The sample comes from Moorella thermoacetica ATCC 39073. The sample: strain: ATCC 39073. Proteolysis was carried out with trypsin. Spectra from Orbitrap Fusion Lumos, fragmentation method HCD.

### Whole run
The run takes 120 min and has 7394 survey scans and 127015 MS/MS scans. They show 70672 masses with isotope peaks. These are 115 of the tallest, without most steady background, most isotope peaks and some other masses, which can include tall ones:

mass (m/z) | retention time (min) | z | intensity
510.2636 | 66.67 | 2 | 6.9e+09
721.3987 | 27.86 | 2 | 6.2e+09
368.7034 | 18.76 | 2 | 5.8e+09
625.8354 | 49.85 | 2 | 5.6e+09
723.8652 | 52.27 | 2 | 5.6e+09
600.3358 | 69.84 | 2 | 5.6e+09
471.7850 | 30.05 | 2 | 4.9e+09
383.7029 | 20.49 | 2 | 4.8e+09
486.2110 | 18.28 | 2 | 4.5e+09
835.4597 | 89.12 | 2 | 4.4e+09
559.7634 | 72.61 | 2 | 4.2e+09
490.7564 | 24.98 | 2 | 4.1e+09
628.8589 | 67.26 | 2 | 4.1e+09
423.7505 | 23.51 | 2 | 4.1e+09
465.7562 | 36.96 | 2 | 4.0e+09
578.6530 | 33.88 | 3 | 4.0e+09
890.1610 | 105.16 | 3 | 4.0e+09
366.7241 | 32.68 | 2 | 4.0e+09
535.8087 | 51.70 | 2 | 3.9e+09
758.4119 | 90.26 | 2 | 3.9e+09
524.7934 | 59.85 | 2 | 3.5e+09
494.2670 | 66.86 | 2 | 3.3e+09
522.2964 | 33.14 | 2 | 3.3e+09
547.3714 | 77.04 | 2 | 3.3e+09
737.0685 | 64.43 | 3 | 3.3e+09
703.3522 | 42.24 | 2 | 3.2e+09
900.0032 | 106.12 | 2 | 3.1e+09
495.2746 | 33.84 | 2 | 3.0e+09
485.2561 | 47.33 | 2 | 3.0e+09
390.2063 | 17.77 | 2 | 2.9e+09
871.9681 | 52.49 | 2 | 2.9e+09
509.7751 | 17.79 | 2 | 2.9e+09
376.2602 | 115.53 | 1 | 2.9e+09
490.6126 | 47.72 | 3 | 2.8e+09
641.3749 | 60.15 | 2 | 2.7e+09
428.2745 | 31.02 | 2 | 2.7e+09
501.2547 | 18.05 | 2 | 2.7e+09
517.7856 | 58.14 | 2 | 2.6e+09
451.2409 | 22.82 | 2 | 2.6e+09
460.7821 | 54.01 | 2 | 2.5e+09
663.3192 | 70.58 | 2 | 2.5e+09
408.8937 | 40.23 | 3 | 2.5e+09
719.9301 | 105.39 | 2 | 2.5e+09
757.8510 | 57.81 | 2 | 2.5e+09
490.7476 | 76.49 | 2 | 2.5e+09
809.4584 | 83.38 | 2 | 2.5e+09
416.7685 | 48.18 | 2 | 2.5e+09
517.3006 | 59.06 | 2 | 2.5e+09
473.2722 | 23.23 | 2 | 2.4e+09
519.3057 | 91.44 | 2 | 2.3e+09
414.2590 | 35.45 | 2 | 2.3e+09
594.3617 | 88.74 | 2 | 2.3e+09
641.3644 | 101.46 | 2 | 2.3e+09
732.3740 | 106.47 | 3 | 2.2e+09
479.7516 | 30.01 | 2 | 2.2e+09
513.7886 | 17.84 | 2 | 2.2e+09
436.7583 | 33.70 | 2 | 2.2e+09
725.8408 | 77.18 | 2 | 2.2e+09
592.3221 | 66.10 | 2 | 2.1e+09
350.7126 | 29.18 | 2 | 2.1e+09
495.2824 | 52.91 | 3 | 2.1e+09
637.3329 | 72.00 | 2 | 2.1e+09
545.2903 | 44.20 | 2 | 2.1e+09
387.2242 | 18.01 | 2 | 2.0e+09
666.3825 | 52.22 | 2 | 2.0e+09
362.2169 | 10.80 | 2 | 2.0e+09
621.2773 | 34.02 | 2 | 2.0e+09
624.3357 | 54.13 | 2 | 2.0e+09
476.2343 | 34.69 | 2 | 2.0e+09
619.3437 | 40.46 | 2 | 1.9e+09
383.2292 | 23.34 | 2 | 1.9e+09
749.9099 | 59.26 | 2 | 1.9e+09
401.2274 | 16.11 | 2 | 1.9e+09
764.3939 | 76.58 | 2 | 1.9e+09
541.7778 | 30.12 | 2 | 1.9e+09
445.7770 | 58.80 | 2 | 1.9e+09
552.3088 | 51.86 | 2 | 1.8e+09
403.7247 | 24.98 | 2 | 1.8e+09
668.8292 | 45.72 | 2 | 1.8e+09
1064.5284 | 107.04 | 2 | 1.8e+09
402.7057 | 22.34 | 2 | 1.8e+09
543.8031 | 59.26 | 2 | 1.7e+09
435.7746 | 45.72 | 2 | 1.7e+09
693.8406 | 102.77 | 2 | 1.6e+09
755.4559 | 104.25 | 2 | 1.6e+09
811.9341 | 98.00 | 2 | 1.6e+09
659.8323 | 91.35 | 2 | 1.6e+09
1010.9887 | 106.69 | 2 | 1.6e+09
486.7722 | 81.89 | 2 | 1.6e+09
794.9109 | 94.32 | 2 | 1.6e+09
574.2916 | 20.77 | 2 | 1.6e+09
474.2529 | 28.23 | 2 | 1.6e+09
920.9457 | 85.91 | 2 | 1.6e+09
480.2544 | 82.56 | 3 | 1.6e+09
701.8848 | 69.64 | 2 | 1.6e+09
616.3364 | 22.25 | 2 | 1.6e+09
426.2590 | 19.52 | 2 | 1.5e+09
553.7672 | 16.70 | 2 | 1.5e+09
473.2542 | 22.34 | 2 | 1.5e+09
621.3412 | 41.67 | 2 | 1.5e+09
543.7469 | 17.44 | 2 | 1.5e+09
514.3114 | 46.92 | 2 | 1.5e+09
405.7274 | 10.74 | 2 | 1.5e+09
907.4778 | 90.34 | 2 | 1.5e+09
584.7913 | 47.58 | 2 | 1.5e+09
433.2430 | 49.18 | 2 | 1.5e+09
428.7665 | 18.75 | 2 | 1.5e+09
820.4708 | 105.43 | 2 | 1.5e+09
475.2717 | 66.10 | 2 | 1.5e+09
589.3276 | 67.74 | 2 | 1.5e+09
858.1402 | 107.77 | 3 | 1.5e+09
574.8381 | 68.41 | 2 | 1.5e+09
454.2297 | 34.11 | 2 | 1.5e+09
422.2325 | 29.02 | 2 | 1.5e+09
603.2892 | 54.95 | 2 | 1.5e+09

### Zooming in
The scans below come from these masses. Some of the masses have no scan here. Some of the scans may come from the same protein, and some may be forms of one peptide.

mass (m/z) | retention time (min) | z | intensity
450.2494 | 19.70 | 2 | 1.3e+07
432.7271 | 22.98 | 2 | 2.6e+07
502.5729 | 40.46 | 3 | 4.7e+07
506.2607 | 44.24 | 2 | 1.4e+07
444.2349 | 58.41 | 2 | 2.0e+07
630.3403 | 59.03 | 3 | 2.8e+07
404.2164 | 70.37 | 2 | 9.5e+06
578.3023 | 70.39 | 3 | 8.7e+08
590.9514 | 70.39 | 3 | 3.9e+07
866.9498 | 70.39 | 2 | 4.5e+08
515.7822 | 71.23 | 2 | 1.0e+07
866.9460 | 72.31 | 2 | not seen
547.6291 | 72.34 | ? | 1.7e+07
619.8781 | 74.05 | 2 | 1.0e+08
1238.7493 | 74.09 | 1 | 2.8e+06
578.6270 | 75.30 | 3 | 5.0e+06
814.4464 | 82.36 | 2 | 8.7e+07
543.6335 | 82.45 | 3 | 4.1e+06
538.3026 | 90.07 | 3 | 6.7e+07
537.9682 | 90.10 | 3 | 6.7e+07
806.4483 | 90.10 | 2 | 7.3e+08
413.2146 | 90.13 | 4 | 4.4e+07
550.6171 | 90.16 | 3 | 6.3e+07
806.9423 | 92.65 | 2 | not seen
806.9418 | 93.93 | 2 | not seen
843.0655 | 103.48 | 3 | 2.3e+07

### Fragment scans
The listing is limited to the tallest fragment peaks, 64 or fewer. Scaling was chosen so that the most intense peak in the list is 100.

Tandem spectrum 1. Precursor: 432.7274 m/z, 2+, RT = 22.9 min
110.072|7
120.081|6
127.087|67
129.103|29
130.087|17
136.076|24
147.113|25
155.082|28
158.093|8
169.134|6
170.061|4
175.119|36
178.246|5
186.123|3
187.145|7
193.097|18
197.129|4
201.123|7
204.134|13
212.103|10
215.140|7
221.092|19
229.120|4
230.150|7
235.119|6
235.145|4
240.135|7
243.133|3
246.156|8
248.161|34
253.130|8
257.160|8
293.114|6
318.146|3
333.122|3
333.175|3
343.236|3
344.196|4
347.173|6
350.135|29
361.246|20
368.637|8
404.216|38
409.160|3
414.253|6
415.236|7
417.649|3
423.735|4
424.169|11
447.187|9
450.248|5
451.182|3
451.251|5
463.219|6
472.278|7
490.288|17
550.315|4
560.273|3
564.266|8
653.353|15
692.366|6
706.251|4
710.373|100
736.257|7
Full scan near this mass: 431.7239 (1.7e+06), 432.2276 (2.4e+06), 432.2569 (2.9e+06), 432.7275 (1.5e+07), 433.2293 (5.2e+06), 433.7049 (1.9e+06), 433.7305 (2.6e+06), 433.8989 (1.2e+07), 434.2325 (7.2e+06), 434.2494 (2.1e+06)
Ions assigned: 127.087 is a2; 129.103 is y1-H2O; 130.087 is y1-NH3; 136.076 is Imm-Y; 147.113 is y1; 155.082 is b2; 187.145 is int LT-CO; 193.097 is int GY-CO; 197.129 is int LT-H2O; 212.103 is b3; 215.140 is int LT; 221.092 is int GY; 230.150 is y2-H2O; 243.133 is int EL; 248.161 is y2; 293.114 is int YE; 318.146 is int PGY; 343.236 is y3-H2O; 347.173 is y6-NH3^2+; 350.135 is int GYE; 361.246 is y3; 404.216 is y7^2+; 447.187 is int PGYE; 463.219 is int GYEL; 472.278 is y4-H2O; 490.288 is y4; 560.273 is int PGYEL; 653.353 is y5; 692.366 is y6-H2O; 710.373 is y6
First choice: GPGYELTK
Estimated probability: 99%
Alternatives: n/a
Protein: Phosphate propanoyltransferase (Moth_1181, Q2RJ94)

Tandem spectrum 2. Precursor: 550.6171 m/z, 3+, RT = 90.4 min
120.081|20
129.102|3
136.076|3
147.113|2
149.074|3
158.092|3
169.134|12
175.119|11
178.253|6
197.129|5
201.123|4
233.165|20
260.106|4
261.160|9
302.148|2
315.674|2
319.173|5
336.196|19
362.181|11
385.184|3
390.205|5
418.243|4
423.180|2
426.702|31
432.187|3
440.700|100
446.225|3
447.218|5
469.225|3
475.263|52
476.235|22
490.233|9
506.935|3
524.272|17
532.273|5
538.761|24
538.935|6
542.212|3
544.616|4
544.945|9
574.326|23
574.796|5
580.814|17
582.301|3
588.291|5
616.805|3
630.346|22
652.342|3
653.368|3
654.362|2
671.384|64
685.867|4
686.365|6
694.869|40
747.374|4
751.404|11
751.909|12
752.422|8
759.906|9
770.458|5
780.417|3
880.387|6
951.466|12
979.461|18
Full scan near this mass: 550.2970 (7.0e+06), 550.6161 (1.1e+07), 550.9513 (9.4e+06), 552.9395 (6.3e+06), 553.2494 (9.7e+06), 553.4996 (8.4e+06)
Ions assigned: 158.092 is y1-NH3; 175.119 is y1; 260.106 is b2; 302.148 is y3-NH3; 319.173 is y3; 336.196 is y7^2+; 418.243 is y4; 469.225 is y9^2+; 475.263 is y5; 506.935 is y14^3+; 544.616 is parent-H2O^3+; 544.945 is parent-NH3^3+; 574.326 is y6; 653.368 is y7-H2O; 654.362 is y7-NH3; 671.384 is y7; 759.906 is y14^2+; 770.458 is y8; 880.387 is b7; 951.466 is a8; 979.461 is b8
First choice: MQNILLEVPVGVSGR with a calcium ion in place of two protons (+37.947 Da) (unlocalised)
Estimated probability: 90%
Alternatives: n/a
Protein: Phosphate propanoyltransferase (Moth_1181, Q2RJ94)

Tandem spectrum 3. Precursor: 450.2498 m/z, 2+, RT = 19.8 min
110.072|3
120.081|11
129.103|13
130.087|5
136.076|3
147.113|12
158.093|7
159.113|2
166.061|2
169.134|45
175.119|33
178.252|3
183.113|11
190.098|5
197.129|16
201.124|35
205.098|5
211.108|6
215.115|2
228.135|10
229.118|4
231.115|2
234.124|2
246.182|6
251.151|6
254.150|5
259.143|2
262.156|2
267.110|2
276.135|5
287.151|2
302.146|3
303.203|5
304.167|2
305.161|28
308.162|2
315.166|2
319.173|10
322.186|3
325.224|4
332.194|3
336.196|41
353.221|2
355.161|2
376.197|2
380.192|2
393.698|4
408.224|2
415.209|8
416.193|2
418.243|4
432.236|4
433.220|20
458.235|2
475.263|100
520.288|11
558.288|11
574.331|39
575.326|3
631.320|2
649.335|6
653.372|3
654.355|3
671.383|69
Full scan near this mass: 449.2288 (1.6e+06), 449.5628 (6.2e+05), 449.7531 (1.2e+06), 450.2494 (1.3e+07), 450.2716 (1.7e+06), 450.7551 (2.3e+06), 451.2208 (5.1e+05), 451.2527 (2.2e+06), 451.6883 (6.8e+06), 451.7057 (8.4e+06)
Relative to scan 2, this peptide measures about 750.34 Da lighter. The peaks in common include that scan's y1, y3, y4, y5, y6, y7 and y7^2+. Moved by the same mass: that scan's b8 to 229.118 (b2 here).
Ions assigned: 158.093 is y1-NH3; 169.134 is int VP-CO; 175.119 is y1; 197.129 is int VP; 201.124 is a2; 211.108 is b2-H2O; 215.115 is y2-NH3; 229.118 is b2; 254.150 is int PVG; 302.146 is y3-NH3; 308.162 is b3-H2O; 319.173 is y3; 336.196 is y7^2+; 353.221 is int VPVG; 418.243 is y4; 458.235 is y5-NH3; 475.263 is y5; 574.331 is y6; 653.372 is y7-H2O; 654.355 is y7-NH3; 671.383 is y7
First choice: EVPVGVSGR
Estimated probability: 99%
Alternatives: n/a
Protein: Phosphate propanoyltransferase (Moth_1181, Q2RJ94)

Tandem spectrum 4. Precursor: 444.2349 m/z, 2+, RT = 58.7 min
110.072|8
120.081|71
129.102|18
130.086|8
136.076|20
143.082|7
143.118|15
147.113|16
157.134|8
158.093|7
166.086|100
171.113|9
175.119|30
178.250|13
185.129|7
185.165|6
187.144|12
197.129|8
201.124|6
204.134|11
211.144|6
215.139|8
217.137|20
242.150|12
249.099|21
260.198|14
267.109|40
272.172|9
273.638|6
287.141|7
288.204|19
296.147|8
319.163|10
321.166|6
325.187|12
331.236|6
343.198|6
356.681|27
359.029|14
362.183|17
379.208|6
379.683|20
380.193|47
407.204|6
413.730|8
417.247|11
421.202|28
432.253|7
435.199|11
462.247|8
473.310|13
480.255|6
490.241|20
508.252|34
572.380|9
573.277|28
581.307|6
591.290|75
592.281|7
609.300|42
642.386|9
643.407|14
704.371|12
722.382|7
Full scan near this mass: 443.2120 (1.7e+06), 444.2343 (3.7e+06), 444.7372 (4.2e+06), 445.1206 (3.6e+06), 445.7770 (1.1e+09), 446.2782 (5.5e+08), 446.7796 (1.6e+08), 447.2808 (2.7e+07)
Ions assigned: 110.072 is Imm-H; 120.081 is Imm-F; 166.086 is y1; 187.144 is int TL-CO; 197.129 is int TL-H2O; 215.139 is int TL; 242.150 is int LQ; 249.099 is b2-H2O; 267.109 is b2; 296.147 is b5-H2O^2+; 325.187 is int LQT-H2O; 343.198 is int LQT; 362.183 is b3-H2O; 379.208 is int HLQ; 380.193 is b3; 480.255 is a4; 490.241 is b4-H2O; 508.252 is b4; 581.307 is a5; 591.290 is b5-H2O; 609.300 is b5; 704.371 is b6-H2O; 722.382 is b6
First choice: EHLQTLF
Estimated probability: 98%
Alternatives: n/a
Protein: Phosphate propanoyltransferase (Moth_1181, Q2RJ94)

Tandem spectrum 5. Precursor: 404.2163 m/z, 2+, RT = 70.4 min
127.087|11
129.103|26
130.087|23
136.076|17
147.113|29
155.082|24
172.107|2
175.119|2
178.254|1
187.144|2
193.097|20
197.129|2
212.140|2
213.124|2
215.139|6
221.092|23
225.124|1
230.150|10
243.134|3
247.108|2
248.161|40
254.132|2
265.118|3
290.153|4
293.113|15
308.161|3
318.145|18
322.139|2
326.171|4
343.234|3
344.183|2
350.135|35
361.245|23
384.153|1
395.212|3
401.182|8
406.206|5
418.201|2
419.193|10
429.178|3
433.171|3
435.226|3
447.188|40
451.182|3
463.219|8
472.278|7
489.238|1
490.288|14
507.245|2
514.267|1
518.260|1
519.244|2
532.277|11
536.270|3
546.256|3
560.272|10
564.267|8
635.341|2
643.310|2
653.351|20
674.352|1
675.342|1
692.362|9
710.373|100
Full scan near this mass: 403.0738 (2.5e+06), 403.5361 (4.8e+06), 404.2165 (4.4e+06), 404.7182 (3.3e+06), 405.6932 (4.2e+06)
Against scan 1, the neutral mass is about 57.02 Da lighter. The peaks in common include scan 1's y1, y2, y3, y4, y5 and y6. Moved by the same mass: scan 1's b3 to 155.082 (b2 here).
Ions assigned: 127.087 is a2; 129.103 is y1-H2O; 130.087 is y1-NH3; 136.076 is Imm-Y; 147.113 is y1; 155.082 is b2; 187.144 is int LT-CO; 193.097 is int GY-CO; 197.129 is int LT-H2O; 215.139 is int LT; 221.092 is int GY; 225.124 is int EL-H2O; 230.150 is y2-H2O; 243.134 is int EL; 248.161 is y2; 265.118 is int YE-CO; 290.153 is a3; 293.113 is int YE; 318.145 is b3; 326.171 is int ELT-H2O; 343.234 is y3-H2O; 344.183 is int ELT; 350.135 is int GYE; 361.245 is y3; 395.212 is parent-H2O^2+; 419.193 is a4; 429.178 is b4-H2O; 447.188 is b4; 463.219 is int GYEL; 472.278 is y4-H2O; 490.288 is y4; 507.245 is int YELT; 532.277 is a5; 560.272 is b5; 635.341 is y5-H2O; 643.310 is b6-H2O; 653.351 is y5; 692.362 is y6-H2O; 710.373 is y6
First choice: PGYELTK
Estimated probability: 99%
Alternatives: n/a
Protein: Phosphate propanoyltransferase (Moth_1181, Q2RJ94)

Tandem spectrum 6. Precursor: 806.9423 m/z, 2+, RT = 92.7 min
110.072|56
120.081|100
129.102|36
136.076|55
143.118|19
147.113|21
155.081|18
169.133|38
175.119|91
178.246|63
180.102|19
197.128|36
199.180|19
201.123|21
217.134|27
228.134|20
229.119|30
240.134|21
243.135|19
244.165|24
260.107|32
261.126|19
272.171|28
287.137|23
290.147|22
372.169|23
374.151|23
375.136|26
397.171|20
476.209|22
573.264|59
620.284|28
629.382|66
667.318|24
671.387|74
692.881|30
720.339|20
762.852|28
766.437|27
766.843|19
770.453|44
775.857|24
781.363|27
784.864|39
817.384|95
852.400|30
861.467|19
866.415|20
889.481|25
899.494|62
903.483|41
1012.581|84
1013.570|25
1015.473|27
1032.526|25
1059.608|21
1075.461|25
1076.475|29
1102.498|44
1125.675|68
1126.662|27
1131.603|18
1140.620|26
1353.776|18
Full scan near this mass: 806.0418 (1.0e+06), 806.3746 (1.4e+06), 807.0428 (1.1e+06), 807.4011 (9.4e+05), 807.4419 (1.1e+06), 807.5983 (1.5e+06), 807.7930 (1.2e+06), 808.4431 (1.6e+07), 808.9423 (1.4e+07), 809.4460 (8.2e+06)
Against scan 2, the neutral mass is about 36.96 Da lighter. Recurring here: scan 2's b2, y1, y7 and y8.
Ions assigned: 175.119 is y1; 260.107 is b2; 375.136 is b3; 671.387 is y7; 770.453 is y8; 899.494 is y9; 1012.581 is y10; 1125.675 is y11; 1353.776 is y13
First choice: MQN[Deamidated]ILLEVPVGVSGR
Estimated probability: 98%
Alternatives: n/a
Protein: Phosphate propanoyltransferase (Moth_1181, Q2RJ94)

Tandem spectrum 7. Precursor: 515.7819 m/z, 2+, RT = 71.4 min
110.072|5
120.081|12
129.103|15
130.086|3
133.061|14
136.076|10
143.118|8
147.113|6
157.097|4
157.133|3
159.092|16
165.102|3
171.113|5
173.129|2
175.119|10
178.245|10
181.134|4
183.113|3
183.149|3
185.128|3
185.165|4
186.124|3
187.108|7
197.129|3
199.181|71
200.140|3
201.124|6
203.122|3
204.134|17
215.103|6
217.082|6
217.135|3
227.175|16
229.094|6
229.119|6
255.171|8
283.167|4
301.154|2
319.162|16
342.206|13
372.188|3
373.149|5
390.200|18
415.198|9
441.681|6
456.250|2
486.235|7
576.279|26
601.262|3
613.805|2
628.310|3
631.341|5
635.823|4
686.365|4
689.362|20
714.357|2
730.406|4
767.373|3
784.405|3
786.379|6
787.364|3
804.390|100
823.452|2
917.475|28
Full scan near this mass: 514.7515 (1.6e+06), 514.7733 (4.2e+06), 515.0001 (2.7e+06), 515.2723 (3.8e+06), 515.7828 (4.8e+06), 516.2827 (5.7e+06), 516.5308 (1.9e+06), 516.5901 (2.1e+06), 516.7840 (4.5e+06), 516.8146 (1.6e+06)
Ions assigned: 129.103 is y1-H2O; 130.086 is y1-NH3; 147.113 is y1; 159.092 is Imm-W; 186.124 is y2-H2O; 187.108 is y2-NH3; 199.181 is a2; 201.124 is int ID-CO; 204.134 is y2; 227.175 is b2; 229.119 is int ID; 301.154 is y3-H2O; 319.162 is y3; 342.206 is b3; 372.188 is y4-H2O; 373.149 is int WAD; 390.200 is y4; 415.198 is int DLW; 486.235 is int DLWA; 576.279 is y5; 689.362 is y6; 786.379 is y7-H2O; 787.364 is y7-NH3; 804.390 is y7; 917.475 is y8
First choice: IIDLWADGK
Estimated probability: 99%
Alternatives: n/a
Protein: PIN domain-containing protein (Moth_0652, Q2RKQ9)

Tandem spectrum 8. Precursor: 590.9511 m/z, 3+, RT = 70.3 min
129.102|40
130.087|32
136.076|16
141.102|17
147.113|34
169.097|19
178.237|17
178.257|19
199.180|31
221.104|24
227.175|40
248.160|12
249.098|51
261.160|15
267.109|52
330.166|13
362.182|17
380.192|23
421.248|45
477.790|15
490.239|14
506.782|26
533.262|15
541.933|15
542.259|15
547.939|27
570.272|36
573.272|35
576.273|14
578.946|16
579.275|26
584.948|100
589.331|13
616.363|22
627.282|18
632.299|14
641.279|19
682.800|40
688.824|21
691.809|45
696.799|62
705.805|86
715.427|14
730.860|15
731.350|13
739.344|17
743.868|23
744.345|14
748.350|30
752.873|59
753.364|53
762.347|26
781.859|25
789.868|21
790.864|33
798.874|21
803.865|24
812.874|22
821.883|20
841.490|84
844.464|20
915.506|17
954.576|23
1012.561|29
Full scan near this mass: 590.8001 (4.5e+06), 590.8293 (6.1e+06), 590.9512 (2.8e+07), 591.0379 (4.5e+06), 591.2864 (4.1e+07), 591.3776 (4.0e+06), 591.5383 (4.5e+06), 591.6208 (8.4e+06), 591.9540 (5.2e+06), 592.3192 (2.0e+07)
Ions assigned: 129.102 is y1-H2O; 130.087 is y1-NH3; 136.076 is Imm-Y; 147.113 is y1; 248.160 is y2; 249.098 is b2-H2O; 267.109 is b2; 362.182 is b3-H2O; 380.192 is b3; 490.239 is b4-H2O; 547.939 is y14^3+; 573.272 is y10-NH3^2+; 584.948 is parent-H2O^3+; 632.299 is y11^2+; 696.799 is b12-H2O^2+; 705.805 is b12^2+; 743.868 is y13-H2O^2+; 752.873 is y13^2+; 762.347 is b13^2+; 803.865 is b14-H2O^2+; 812.874 is b14^2+
First choice: EHLQTLFGPGYELTK, carrying a calcium ion in place of two protons (+37.947 Da) at an undetermined site
Estimated probability: 40%
Alternatives: something else, probability 60%
Protein: Phosphate propanoyltransferase (Moth_1181, Q2RJ94), if the peptide is right

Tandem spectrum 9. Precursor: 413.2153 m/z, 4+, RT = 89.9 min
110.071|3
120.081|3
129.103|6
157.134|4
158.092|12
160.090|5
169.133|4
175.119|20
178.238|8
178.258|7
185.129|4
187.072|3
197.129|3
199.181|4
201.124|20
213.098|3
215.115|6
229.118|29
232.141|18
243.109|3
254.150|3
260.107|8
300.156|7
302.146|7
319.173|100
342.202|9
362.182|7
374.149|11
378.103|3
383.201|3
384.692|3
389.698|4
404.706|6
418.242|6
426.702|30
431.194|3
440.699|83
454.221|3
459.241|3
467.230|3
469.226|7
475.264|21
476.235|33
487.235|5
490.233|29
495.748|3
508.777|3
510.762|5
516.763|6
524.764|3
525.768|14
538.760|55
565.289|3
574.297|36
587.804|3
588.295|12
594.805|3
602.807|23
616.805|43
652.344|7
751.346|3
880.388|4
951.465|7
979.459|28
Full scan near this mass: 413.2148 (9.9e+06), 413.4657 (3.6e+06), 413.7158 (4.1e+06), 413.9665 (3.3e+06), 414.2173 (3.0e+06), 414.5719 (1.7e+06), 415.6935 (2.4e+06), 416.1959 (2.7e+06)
The same neutral mass as scan 2, at another charge and at about the same time. Recurring here: that scan's b2, b7, b8, y1, y3, y4, y5 and y9^2+.
Ions assigned: 158.092 is y1-NH3; 160.090 is y3^2+; 175.119 is y1; 215.115 is y2-NH3; 232.141 is y2; 254.150 is int PVG; 260.107 is b2; 302.146 is y3-NH3; 319.173 is y3; 374.149 is b3; 418.242 is y4; 459.241 is a4; 469.226 is y9^2+; 475.264 is y5; 487.235 is b4; 516.763 is y10-H2O^2+; 525.768 is y10^2+; 880.388 is b7; 951.465 is a8; 979.459 is b8
First choice: MQNILLEVPVGVSGR + a calcium ion in place of two protons (+37.947 Da) (site open)
Estimated probability: 90%
Alternatives: n/a
Protein: Phosphate propanoyltransferase (Moth_1181, Q2RJ94)

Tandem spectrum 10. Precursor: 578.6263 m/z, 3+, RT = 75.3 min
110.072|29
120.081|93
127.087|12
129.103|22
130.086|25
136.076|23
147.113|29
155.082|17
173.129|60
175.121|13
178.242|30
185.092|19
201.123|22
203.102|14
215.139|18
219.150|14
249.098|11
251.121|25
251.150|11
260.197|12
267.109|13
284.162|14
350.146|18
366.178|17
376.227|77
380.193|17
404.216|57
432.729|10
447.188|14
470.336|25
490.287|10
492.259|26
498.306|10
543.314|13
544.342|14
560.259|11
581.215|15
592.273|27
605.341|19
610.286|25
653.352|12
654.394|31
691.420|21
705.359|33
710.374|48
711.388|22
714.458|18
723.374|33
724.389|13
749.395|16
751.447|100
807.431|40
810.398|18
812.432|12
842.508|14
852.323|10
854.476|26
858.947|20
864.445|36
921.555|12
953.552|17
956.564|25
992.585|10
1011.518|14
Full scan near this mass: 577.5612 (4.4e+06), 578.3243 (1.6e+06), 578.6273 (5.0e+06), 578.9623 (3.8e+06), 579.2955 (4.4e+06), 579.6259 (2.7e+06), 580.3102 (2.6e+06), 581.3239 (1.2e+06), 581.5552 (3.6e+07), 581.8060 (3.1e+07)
Compared with scan 1, the neutral mass is about 869.42 Da heavier. Recurring here: that scan's y1, y4, y5, y6 and y7^2+.
Ions assigned: 110.072 is Imm-H; 120.081 is Imm-F; 129.103 is y1-H2O; 130.086 is y1-NH3; 136.076 is Imm-Y; 147.113 is y1; 249.098 is b2-H2O; 267.109 is b2; 380.193 is b3; 404.216 is y7^2+; 432.729 is y8^2+; 447.188 is int PGYE; 490.287 is y4; 592.273 is b5-H2O; 610.286 is b5; 653.352 is y5; 705.359 is b6-H2O; 710.374 is y6; 723.374 is b6; 807.431 is y7; 864.445 is y8; 1011.518 is y9
First choice: EHLQ[Deamidated]TLFGPGYELTK
Estimated probability: 90%
Alternatives: n/a
Protein: Phosphate propanoyltransferase (Moth_1181, Q2RJ94)

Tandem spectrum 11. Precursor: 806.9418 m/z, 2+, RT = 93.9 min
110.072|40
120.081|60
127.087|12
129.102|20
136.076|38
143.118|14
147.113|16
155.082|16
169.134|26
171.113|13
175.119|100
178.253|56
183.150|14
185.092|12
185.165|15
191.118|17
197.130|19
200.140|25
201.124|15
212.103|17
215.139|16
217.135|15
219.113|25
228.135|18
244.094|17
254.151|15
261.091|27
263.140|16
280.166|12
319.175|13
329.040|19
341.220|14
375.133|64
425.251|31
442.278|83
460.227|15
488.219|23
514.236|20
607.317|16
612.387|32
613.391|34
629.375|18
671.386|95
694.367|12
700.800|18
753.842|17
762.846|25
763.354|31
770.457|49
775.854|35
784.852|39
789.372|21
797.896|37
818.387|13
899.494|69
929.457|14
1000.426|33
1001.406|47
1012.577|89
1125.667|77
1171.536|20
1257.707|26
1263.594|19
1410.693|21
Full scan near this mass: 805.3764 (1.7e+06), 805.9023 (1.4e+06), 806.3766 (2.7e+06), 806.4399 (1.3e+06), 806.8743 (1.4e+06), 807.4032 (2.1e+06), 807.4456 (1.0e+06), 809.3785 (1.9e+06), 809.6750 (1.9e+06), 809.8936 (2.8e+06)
Same precursor as scan 6. A modification may sit on another residue here, which would move the fragments between the two sites. Recurring here: scan 6's b3, y1, y7, y8, y9, y10 and y11.
Ions assigned: 175.119 is y1; 254.151 is int PVG; 261.091 is b2; 319.175 is y3; 341.220 is int NIL; 375.133 is b3; 460.227 is a4; 488.219 is b4; 671.386 is y7; 770.457 is y8; 899.494 is y9; 1012.577 is y10; 1125.667 is y11
First choice: MQ[Deamidated]NILLEVPVGVSGR
Estimated probability: 95%
Alternatives: n/a
Protein: Phosphate propanoyltransferase (Moth_1181, Q2RJ94)

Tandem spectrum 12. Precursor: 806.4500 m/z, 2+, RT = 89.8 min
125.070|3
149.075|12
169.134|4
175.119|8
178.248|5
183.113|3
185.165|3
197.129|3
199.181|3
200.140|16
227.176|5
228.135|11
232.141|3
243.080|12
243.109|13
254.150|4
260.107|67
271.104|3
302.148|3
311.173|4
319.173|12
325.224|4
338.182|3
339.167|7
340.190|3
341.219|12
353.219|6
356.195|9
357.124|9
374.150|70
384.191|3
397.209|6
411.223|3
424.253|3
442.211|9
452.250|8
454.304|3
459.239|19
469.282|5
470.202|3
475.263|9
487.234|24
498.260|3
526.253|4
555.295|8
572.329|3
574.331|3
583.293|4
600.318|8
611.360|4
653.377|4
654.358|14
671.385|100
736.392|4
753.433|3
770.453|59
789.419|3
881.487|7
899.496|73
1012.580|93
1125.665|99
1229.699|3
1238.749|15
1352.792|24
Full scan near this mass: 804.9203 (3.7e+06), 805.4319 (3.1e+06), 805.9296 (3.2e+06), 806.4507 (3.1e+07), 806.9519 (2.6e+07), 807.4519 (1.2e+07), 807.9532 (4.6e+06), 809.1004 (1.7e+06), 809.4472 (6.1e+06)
Against scan 11, the neutral mass is about 0.98 Da lighter. Recurring here: scan 11's y1, y3, y7, y8, y9, y10 and y11. Moved by the same mass: scan 11's b2 to 260.107, b3 to 374.150, b4 to 487.234.
Ions assigned: 169.134 is int VP-CO; 175.119 is y1; 197.129 is int VP; 199.181 is int IL-CO; 200.140 is int NI-CO; 227.176 is int IL; 228.135 is int NI; 232.141 is y2; 243.080 is b2-NH3; 243.109 is int QN; 254.150 is int PVG; 260.107 is b2; 302.148 is y3-NH3; 319.173 is y3; 341.219 is int NIL; 353.219 is int VPVG; 356.195 is int QNI; 357.124 is b3-NH3; 374.150 is b3; 454.304 is int NILL; 459.239 is a4; 470.202 is b4-NH3; 475.263 is y5; 487.234 is b4; 574.331 is y6; 583.293 is b5-NH3; 600.318 is b5; 611.360 is y12-NH3^2+; 653.377 is y7-H2O; 654.358 is y7-NH3; 671.385 is y7; 753.433 is y8-NH3; 770.453 is y8; 881.487 is y9-H2O; 899.496 is y9; 1012.580 is y10; 1125.665 is y11; 1238.749 is y12; 1352.792 is y13
First choice: MQNILLEVPVGVSGR
Estimated probability: 99%
Alternatives: n/a
Protein: Phosphate propanoyltransferase (Moth_1181, Q2RJ94)

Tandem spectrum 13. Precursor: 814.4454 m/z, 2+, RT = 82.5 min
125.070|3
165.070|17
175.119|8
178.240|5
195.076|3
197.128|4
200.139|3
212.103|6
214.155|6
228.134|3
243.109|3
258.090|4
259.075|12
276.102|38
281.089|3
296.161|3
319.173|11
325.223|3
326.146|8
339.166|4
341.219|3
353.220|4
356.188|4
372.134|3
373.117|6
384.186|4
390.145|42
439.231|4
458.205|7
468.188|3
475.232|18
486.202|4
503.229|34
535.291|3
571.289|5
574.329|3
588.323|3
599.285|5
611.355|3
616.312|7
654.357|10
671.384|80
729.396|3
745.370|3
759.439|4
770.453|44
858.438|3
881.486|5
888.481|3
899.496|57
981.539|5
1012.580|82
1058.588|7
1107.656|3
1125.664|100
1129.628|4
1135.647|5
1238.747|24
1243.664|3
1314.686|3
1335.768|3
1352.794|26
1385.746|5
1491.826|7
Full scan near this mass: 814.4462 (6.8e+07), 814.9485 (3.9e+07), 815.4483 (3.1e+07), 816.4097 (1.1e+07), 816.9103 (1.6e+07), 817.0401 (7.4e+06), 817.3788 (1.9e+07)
Against scan 12, the neutral mass is about 15.99 Da heavier. Shared peaks include that scan's y6, y7, y8, y9, y10, y11, y12 and y13. Moved by the same mass: that scan's b2 to 276.102, b3 to 390.145, b4 to 503.229, b5 to 616.312.
Ions assigned: 175.119 is y1; 197.128 is int VP; 200.139 is int NI-CO; 212.103 is b2-CH4SO; 228.134 is int NI; 243.109 is int QN; 258.090 is b2-H2O; 259.075 is b2-NH3; 276.102 is b2; 319.173 is y3; 326.146 is b3-CH4SO; 341.219 is int NIL; 353.220 is int VPVG; 372.134 is b3-H2O; 373.117 is b3-NH3; 390.145 is b3; 439.231 is b4-CH4SO; 475.232 is a4; 486.202 is b4-NH3; 503.229 is b4; 574.329 is y6; 599.285 is b5-NH3; 616.312 is b5; 654.357 is y7-NH3; 671.384 is y7; 729.396 is b6; 770.453 is y8; 858.438 is b7; 881.486 is y9-H2O; 899.496 is y9; 1012.580 is y10; 1107.656 is y11-H2O; 1125.664 is y11; 1238.747 is y12; 1335.768 is y13-NH3; 1352.794 is y13
First choice: M[Oxidation]QNILLEVPVGVSGR
Estimated probability: 99%
Alternatives: n/a
Protein: Phosphate propanoyltransferase (Moth_1181, Q2RJ94)
Probably mixed in: QIAANAGLEGSVIVER, 2+, precursor 813.95. Ions: 759.439 is y7; 888.481 is y8; 1058.588 is y10; 1129.628 is y11; 1243.664 is y12; 1385.746 is y14

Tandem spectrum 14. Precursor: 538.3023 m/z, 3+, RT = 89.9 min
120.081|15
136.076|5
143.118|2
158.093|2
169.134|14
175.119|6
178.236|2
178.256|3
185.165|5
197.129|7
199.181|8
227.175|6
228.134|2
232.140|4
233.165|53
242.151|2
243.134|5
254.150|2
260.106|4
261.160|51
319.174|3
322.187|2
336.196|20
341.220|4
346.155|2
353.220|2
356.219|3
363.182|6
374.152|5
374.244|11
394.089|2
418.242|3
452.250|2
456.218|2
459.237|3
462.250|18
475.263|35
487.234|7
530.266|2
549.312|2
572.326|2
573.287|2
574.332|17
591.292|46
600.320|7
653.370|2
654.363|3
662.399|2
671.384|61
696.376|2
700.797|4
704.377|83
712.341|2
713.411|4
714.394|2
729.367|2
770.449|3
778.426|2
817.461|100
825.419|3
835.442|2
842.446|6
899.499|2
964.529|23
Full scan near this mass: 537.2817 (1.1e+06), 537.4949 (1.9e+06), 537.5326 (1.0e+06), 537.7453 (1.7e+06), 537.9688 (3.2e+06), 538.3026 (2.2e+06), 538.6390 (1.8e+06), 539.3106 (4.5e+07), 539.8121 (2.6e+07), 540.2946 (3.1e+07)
Ions assigned: 158.093 is y1-NH3; 175.119 is y1; 232.140 is y2; 254.150 is int PVG; 260.106 is b2; 319.174 is y3; 336.196 is y7^2+; 341.220 is int NIL; 346.155 is a3; 353.220 is int VPVG; 356.219 is int LLE; 374.152 is b3; 418.242 is y4; 459.237 is a4; 475.263 is y5; 487.234 is b4; 572.326 is a5; 574.332 is y6; 600.320 is b5; 653.370 is y7-H2O; 654.363 is y7-NH3; 671.384 is y7; 696.376 is b6-NH3; 713.411 is b6; 770.449 is y8; 825.419 is b7-NH3; 842.446 is b7; 899.499 is y9
First choice: MQNILLEVPVGVSGR at M+1
Estimated probability: 99%
Alternatives: n/a
Protein: Phosphate propanoyltransferase (Moth_1181, Q2RJ94)

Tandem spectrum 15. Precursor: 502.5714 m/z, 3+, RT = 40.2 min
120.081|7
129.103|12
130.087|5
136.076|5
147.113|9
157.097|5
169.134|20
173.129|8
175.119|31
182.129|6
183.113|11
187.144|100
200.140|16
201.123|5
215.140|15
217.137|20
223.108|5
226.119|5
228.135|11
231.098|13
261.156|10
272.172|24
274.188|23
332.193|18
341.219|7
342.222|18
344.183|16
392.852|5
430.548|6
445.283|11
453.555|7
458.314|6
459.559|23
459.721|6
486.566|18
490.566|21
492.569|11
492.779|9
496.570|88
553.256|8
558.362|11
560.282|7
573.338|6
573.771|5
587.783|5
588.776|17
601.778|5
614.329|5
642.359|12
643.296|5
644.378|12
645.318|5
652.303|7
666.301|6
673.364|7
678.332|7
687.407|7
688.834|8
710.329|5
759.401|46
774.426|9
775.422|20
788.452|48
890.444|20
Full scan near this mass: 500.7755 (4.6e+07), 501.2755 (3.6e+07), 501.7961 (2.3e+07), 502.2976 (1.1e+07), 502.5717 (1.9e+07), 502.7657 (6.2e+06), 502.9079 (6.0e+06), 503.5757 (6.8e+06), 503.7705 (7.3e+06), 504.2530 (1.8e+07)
Ions assigned: no ion series assigned
First choice: none found

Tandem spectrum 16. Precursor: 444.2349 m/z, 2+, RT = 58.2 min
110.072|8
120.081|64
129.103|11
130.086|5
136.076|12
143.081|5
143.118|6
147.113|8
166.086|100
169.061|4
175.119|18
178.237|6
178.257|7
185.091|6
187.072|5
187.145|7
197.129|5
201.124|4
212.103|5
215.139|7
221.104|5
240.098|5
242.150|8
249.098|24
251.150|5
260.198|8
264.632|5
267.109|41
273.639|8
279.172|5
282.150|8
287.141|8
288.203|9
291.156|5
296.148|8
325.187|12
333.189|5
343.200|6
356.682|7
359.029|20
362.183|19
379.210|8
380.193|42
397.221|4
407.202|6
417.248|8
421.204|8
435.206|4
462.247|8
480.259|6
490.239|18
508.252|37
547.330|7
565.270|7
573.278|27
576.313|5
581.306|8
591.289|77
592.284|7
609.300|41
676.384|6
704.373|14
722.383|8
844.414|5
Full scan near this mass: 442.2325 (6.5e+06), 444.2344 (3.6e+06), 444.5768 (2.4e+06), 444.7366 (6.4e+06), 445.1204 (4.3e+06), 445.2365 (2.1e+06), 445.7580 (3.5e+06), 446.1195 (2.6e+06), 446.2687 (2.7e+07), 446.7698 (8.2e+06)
The same precursor as scan 4 and at about the same time. Shared peaks include scan 4's b2, b3, b4, b5, b6 and y1.
Ions assigned: 110.072 is Imm-H; 120.081 is Imm-F; 166.086 is y1; 187.145 is int TL-CO; 197.129 is int TL-H2O; 215.139 is int TL; 242.150 is int LQ; 249.098 is b2-H2O; 251.150 is int HL; 267.109 is b2; 279.172 is y2; 296.148 is b5-H2O^2+; 325.187 is int LQT-H2O; 343.200 is int LQT; 362.183 is b3-H2O; 379.210 is int HLQ; 380.193 is b3; 480.259 is a4; 490.239 is b4-H2O; 508.252 is b4; 581.306 is a5; 591.289 is b5-H2O; 609.300 is b5; 704.373 is b6-H2O; 722.383 is b6
First choice: EHLQTLF
Estimated probability: 98%
Alternatives: n/a
Protein: Phosphate propanoyltransferase (Moth_1181, Q2RJ94)

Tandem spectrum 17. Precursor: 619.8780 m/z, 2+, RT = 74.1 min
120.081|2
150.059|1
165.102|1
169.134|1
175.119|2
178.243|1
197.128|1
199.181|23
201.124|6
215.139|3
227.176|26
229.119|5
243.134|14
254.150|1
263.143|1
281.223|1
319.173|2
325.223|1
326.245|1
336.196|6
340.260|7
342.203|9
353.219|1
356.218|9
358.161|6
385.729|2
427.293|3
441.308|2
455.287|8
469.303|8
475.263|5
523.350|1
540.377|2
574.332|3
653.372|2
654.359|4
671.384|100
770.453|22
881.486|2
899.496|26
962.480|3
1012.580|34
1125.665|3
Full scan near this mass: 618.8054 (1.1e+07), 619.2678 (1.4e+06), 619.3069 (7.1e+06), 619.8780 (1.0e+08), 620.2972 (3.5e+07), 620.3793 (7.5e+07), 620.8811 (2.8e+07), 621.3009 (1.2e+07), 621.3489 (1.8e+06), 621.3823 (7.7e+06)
Compared with scan 3, the neutral mass is about 339.26 Da heavier. The peaks in common include scan 3's y1, y3, y5, y6, y7 and y7^2+.
Ions assigned: 169.134 is int VP-CO; 175.119 is y1; 197.128 is int VP; 199.181 is a2; 201.124 is int EV-CO; 215.139 is int LE-CO; 227.176 is b2; 229.119 is int EV; 243.134 is int LE; 254.150 is int PVG; 319.173 is y3; 336.196 is y7^2+; 340.260 is b3; 342.203 is int LEV; 353.219 is int VPVG; 356.218 is int LLE; 385.729 is y8^2+; 441.308 is a4; 455.287 is int LLEV; 469.303 is b4; 475.263 is y5; 574.332 is y6; 653.372 is y7-H2O; 654.359 is y7-NH3; 671.384 is y7; 770.453 is y8; 881.486 is y9-H2O; 899.496 is y9; 1012.580 is y10; 1125.665 is y11
First choice: ILLEVPVGVSGR
Estimated probability: 99%
Alternatives: n/a
Protein: Phosphate propanoyltransferase (Moth_1181, Q2RJ94)

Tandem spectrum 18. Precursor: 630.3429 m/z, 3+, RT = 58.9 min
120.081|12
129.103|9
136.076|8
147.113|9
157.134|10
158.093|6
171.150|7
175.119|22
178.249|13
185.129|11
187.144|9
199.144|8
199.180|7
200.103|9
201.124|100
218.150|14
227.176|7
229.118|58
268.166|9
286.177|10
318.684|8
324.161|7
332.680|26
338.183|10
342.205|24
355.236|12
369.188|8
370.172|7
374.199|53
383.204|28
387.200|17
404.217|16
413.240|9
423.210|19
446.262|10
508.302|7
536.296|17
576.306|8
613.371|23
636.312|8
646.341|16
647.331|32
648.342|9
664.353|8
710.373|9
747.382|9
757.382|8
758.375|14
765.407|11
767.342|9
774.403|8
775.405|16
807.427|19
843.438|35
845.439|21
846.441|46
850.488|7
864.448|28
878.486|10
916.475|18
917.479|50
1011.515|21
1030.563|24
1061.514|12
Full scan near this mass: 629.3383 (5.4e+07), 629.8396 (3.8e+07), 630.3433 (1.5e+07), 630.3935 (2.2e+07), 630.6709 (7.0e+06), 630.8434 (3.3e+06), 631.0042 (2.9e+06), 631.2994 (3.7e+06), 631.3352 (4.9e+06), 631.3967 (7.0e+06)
Compared with scan 1, the neutral mass is about 1024.57 Da heavier. The peaks in common include scan 1's y1, y6 and y7^2+.
Ions assigned: 120.081 is Imm-F; 129.103 is y1-H2O; 136.076 is Imm-Y; 147.113 is y1; 332.680 is b5^2+; 374.199 is b6-H2O^2+; 383.204 is b6^2+; 404.217 is y7^2+; 423.210 is b3; 508.302 is a4; 536.296 is b4; 646.341 is b5-H2O; 647.331 is b5-NH3; 664.353 is b5; 710.373 is y6; 765.407 is b6; 807.427 is y7; 846.441 is y8-H2O; 850.488 is a7; 864.448 is y8; 878.486 is b7; 1011.515 is y9
First choice: REHLQTLFGPGYELTK
Estimated probability: 90%
Alternatives: n/a
Protein: Phosphate propanoyltransferase (Moth_1181, Q2RJ94)

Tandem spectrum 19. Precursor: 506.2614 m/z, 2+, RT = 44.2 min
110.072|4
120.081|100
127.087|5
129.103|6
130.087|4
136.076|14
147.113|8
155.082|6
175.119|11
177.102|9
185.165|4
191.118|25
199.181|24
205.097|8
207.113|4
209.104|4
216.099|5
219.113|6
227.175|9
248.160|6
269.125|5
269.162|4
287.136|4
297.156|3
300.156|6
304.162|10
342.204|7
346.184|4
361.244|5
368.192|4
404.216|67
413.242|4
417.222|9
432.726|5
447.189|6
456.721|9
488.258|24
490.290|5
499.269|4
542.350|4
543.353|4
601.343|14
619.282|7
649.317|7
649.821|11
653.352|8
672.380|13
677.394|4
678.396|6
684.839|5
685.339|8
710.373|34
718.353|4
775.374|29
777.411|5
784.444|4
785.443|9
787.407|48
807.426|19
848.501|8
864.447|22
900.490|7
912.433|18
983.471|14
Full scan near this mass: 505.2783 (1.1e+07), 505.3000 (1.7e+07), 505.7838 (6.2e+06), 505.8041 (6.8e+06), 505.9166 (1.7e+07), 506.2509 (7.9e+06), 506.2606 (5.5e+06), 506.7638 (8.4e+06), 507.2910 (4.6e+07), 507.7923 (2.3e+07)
Compared with scan 1, this peptide measures about 147.07 Da heavier. Recurring here: that scan's y1, y2, y3, y4, y5, y6 and y7^2+.
Ions assigned: 120.081 is Imm-F; 127.087 is int GP-CO; 129.103 is y1-H2O; 130.087 is y1-NH3; 136.076 is Imm-Y; 147.113 is y1; 155.082 is int GP; 177.102 is a2; 205.097 is b2; 248.160 is y2; 361.244 is y3; 404.216 is y7^2+; 432.726 is y8^2+; 447.189 is int PGYE; 490.290 is y4; 653.352 is y5; 710.373 is y6; 807.426 is y7; 864.447 is y8
First choice: FGPGYELTK
Estimated probability: 99%
Alternatives: n/a
Protein: Phosphate propanoyltransferase (Moth_1181, Q2RJ94)

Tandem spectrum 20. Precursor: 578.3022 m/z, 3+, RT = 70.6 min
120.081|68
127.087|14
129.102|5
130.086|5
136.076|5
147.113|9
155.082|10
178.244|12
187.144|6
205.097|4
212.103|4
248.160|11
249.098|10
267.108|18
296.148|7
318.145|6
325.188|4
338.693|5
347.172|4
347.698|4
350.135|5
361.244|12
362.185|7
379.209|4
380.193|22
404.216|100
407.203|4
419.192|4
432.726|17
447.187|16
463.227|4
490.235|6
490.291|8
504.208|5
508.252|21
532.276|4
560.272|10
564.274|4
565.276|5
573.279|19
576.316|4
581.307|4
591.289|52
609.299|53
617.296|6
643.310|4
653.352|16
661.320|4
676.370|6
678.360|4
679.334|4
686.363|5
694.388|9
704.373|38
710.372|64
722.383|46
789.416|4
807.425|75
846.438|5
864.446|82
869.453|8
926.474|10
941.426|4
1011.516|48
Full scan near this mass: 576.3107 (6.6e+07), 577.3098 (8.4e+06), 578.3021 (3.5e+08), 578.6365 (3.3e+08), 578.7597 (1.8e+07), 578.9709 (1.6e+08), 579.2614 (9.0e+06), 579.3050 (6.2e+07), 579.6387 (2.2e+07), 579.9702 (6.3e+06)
Relative to scan 10, the neutral mass is about 0.97 Da lighter. The peaks in common include scan 10's y4, y5, y6, y7, y7^2+, y8, y8^2+ and y9. Shifted by that mass: scan 10's b5 to 609.299.
Ions assigned: 120.081 is Imm-F; 127.087 is int GP-CO; 129.102 is y1-H2O; 130.086 is y1-NH3; 136.076 is Imm-Y; 147.113 is y1; 155.082 is int GP; 205.097 is int FG; 212.103 is int GPG; 248.160 is y2; 249.098 is b2-H2O; 267.108 is b2; 296.148 is b5-H2O^2+; 318.145 is int PGY; 350.135 is int GYE; 361.244 is y3; 362.185 is b3-H2O; 379.209 is int HLQ; 380.193 is b3; 404.216 is y7^2+; 432.726 is y8^2+; 447.187 is int PGYE; 490.291 is y4; 508.252 is b4; 560.272 is int PGYEL; 581.307 is a5; 591.289 is b5-H2O; 609.299 is b5; 653.352 is y5; 661.320 is int PGYELT; 694.388 is a6; 704.373 is b6-H2O; 710.372 is y6; 722.383 is b6; 789.416 is y7-H2O; 807.425 is y7; 846.438 is y8-H2O; 864.446 is y8; 869.453 is b7; 926.474 is b8; 1011.516 is y9
First choice: EHLQTLFGPGYELTK
Estimated probability: 99%
Alternatives: n/a
Protein: Phosphate propanoyltransferase (Moth_1181, Q2RJ94)

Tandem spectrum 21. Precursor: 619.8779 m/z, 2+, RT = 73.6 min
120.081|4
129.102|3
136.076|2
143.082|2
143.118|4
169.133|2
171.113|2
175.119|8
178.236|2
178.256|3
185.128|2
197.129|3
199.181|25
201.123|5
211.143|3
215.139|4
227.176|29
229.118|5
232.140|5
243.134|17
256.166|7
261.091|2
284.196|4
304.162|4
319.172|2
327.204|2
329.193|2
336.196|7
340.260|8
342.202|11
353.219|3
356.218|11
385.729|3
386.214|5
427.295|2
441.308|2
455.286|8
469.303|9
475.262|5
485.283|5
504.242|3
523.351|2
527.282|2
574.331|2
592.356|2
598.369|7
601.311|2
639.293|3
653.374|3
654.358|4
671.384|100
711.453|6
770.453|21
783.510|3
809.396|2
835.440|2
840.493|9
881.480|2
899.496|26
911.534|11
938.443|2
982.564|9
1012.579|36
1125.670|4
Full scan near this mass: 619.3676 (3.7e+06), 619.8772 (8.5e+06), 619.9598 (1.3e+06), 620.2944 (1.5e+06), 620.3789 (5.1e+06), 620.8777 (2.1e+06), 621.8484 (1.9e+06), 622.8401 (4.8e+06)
The same precursor as scan 17. Shared peaks include scan 17's y6, y7, y7^2+, y8, y8^2+, y9, y10 and y11.
Ions assigned: 169.133 is int VP-CO; 175.119 is y1; 197.129 is int VP; 199.181 is a2; 201.123 is int EV-CO; 215.139 is int LE-CO; 227.176 is b2; 229.118 is int EV; 232.140 is y2; 243.134 is int LE; 256.166 is int VGV; 319.172 is y3; 336.196 is y7^2+; 340.260 is b3; 342.202 is int LEV; 353.219 is int VPVG; 356.218 is int LLE; 385.729 is y8^2+; 441.308 is a4; 455.286 is int LLEV; 469.303 is b4; 475.262 is y5; 574.331 is y6; 653.374 is y7-H2O; 654.358 is y7-NH3; 671.384 is y7; 770.453 is y8; 881.480 is y9-H2O; 899.496 is y9; 1012.579 is y10; 1125.670 is y11
First choice: ILLEVPVGVSGR
Estimated probability: 99%
Alternatives: n/a
Protein: Phosphate propanoyltransferase (Moth_1181, Q2RJ94)

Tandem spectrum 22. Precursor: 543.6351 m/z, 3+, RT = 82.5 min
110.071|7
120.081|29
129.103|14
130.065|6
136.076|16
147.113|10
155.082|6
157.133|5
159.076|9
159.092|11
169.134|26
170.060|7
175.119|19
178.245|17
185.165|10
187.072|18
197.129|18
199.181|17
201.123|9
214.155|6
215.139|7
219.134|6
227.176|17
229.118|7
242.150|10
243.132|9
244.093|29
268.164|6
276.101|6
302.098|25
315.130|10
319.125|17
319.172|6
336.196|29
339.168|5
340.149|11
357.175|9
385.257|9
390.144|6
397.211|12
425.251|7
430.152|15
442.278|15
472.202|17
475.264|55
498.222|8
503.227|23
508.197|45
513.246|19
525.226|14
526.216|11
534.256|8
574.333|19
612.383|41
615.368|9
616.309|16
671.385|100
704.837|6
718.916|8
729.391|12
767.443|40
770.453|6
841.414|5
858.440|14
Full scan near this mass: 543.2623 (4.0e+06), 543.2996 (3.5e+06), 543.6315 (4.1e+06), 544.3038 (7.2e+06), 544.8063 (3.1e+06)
Ions assigned: 175.119 is y1; 276.101 is b2; 319.172 is y3; 336.196 is y7^2+; 390.144 is b3; 475.264 is y5; 503.227 is b4; 574.333 is y6; 616.309 is b5; 671.385 is y7; 729.391 is b6; 770.453 is y8; 841.414 is b7-NH3; 858.440 is b7
First choice: M[Oxidation]QNILLEVPVGVSGR at M+1
Estimated probability: 99%
Alternatives: n/a
Protein: Phosphate propanoyltransferase (Moth_1181, Q2RJ94)

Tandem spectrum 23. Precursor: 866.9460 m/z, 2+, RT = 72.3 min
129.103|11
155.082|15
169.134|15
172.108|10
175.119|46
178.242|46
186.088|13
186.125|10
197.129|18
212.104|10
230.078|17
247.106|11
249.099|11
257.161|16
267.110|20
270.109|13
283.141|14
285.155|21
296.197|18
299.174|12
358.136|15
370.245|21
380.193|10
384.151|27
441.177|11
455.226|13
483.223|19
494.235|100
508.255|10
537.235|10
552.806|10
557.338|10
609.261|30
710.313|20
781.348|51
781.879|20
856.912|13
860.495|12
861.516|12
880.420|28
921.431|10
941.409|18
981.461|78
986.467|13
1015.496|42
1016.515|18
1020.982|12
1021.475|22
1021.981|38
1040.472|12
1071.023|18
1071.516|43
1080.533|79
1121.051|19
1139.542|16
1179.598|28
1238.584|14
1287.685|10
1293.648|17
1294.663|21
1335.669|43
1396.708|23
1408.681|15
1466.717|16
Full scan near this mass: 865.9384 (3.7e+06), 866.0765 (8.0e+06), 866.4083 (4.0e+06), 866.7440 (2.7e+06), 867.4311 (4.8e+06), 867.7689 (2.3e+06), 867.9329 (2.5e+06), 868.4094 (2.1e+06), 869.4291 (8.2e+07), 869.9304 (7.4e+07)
Ions assigned: 129.103 is y1-H2O; 249.099 is b2-H2O; 267.110 is b2; 380.193 is b3; 455.226 is b8-NH3^2+; 508.255 is b4; 1080.533 is b10; 1335.669 is y12-H2O
First choice: EHLQTLFGPGYELTK
Estimated probability: 35%
Alternatives: M[Oxidation]TQDFRPVAGGITAPR, probability 10%; something else, probability 55%
More than one peptide fits the precursor and some of the fragments.
Protein: Phosphate propanoyltransferase (Moth_1181, Q2RJ94), if the peptide is right

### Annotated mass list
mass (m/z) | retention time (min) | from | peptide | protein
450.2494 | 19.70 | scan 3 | EVPVGVSGR | Phosphate propanoyltransferase (Q2RJ94)
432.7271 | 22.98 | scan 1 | GPGYELTK | Phosphate propanoyltransferase (Q2RJ94)
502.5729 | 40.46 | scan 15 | unlabelled | -
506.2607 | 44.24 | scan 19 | FGPGYELTK | Phosphate propanoyltransferase (Q2RJ94)
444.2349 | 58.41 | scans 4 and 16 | EHLQTLF | Phosphate propanoyltransferase (Q2RJ94)
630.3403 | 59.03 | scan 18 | REHLQTLFGPGYELTK | Phosphate propanoyltransferase (Q2RJ94)
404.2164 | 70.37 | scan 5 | PGYELTK | Phosphate propanoyltransferase (Q2RJ94)
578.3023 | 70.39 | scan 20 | EHLQTLFGPGYELTK | Phosphate propanoyltransferase (Q2RJ94)
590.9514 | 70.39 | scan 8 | EHLQTLFGPGYELTK with a calcium ion in place of two protons (+37.947 Da); the site is not settled (only a guess) | Phosphate propanoyltransferase (Q2RJ94), if the peptide is right
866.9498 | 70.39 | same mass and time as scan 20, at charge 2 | EHLQTLFGPGYELTK | Phosphate propanoyltransferase (Q2RJ94)
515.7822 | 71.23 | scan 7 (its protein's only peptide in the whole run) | IIDLWADGK | PIN domain-containing protein (Q2RKQ9) (rests on one peptide)
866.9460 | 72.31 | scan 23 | EHLQTLFGPGYELTK (only a guess) | Phosphate propanoyltransferase (Q2RJ94), if the peptide is right
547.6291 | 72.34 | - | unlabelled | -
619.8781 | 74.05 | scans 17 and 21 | ILLEVPVGVSGR | Phosphate propanoyltransferase (Q2RJ94)
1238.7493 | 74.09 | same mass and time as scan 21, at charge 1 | ILLEVPVGVSGR | Phosphate propanoyltransferase (Q2RJ94)
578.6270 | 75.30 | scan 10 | EHLQ[Deamidated]TLFGPGYELTK | Phosphate propanoyltransferase (Q2RJ94)
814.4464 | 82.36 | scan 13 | M[Oxidation]QNILLEVPVGVSGR | Phosphate propanoyltransferase (Q2RJ94)
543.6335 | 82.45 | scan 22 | M[Oxidation]QNILLEVPVGVSGR at M+1 | Phosphate propanoyltransferase (Q2RJ94)
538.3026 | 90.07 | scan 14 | MQNILLEVPVGVSGR at M+1 | Phosphate propanoyltransferase (Q2RJ94)
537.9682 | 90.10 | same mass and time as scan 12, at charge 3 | MQNILLEVPVGVSGR | Phosphate propanoyltransferase (Q2RJ94)
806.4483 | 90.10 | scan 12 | MQNILLEVPVGVSGR | Phosphate propanoyltransferase (Q2RJ94)
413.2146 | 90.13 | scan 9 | MQNILLEVPVGVSGR + a calcium ion in place of two protons (+37.947 Da) (site open) | Phosphate propanoyltransferase (Q2RJ94)
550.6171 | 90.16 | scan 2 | MQNILLEVPVGVSGR with a calcium ion in place of two protons (+37.947 Da); the site is not settled | Phosphate propanoyltransferase (Q2RJ94)
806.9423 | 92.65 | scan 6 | MQN[Deamidated]ILLEVPVGVSGR | Phosphate propanoyltransferase (Q2RJ94)
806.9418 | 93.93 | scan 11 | MQ[Deamidated]NILLEVPVGVSGR | Phosphate propanoyltransferase (Q2RJ94)
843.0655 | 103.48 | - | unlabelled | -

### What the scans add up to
- Scans 1, 2, 3, 4, 5, 6, 9, 10, 11, 12, 13, 14, 16, 17, 18, 19, 20, 21 and 22: 9 peptides of Phosphate propanoyltransferase (Moth_1181, Q2RJ94). These scans cover residues 1-15 and 21-36 of its 204 residues. Scans 8 and 23 may belong here too.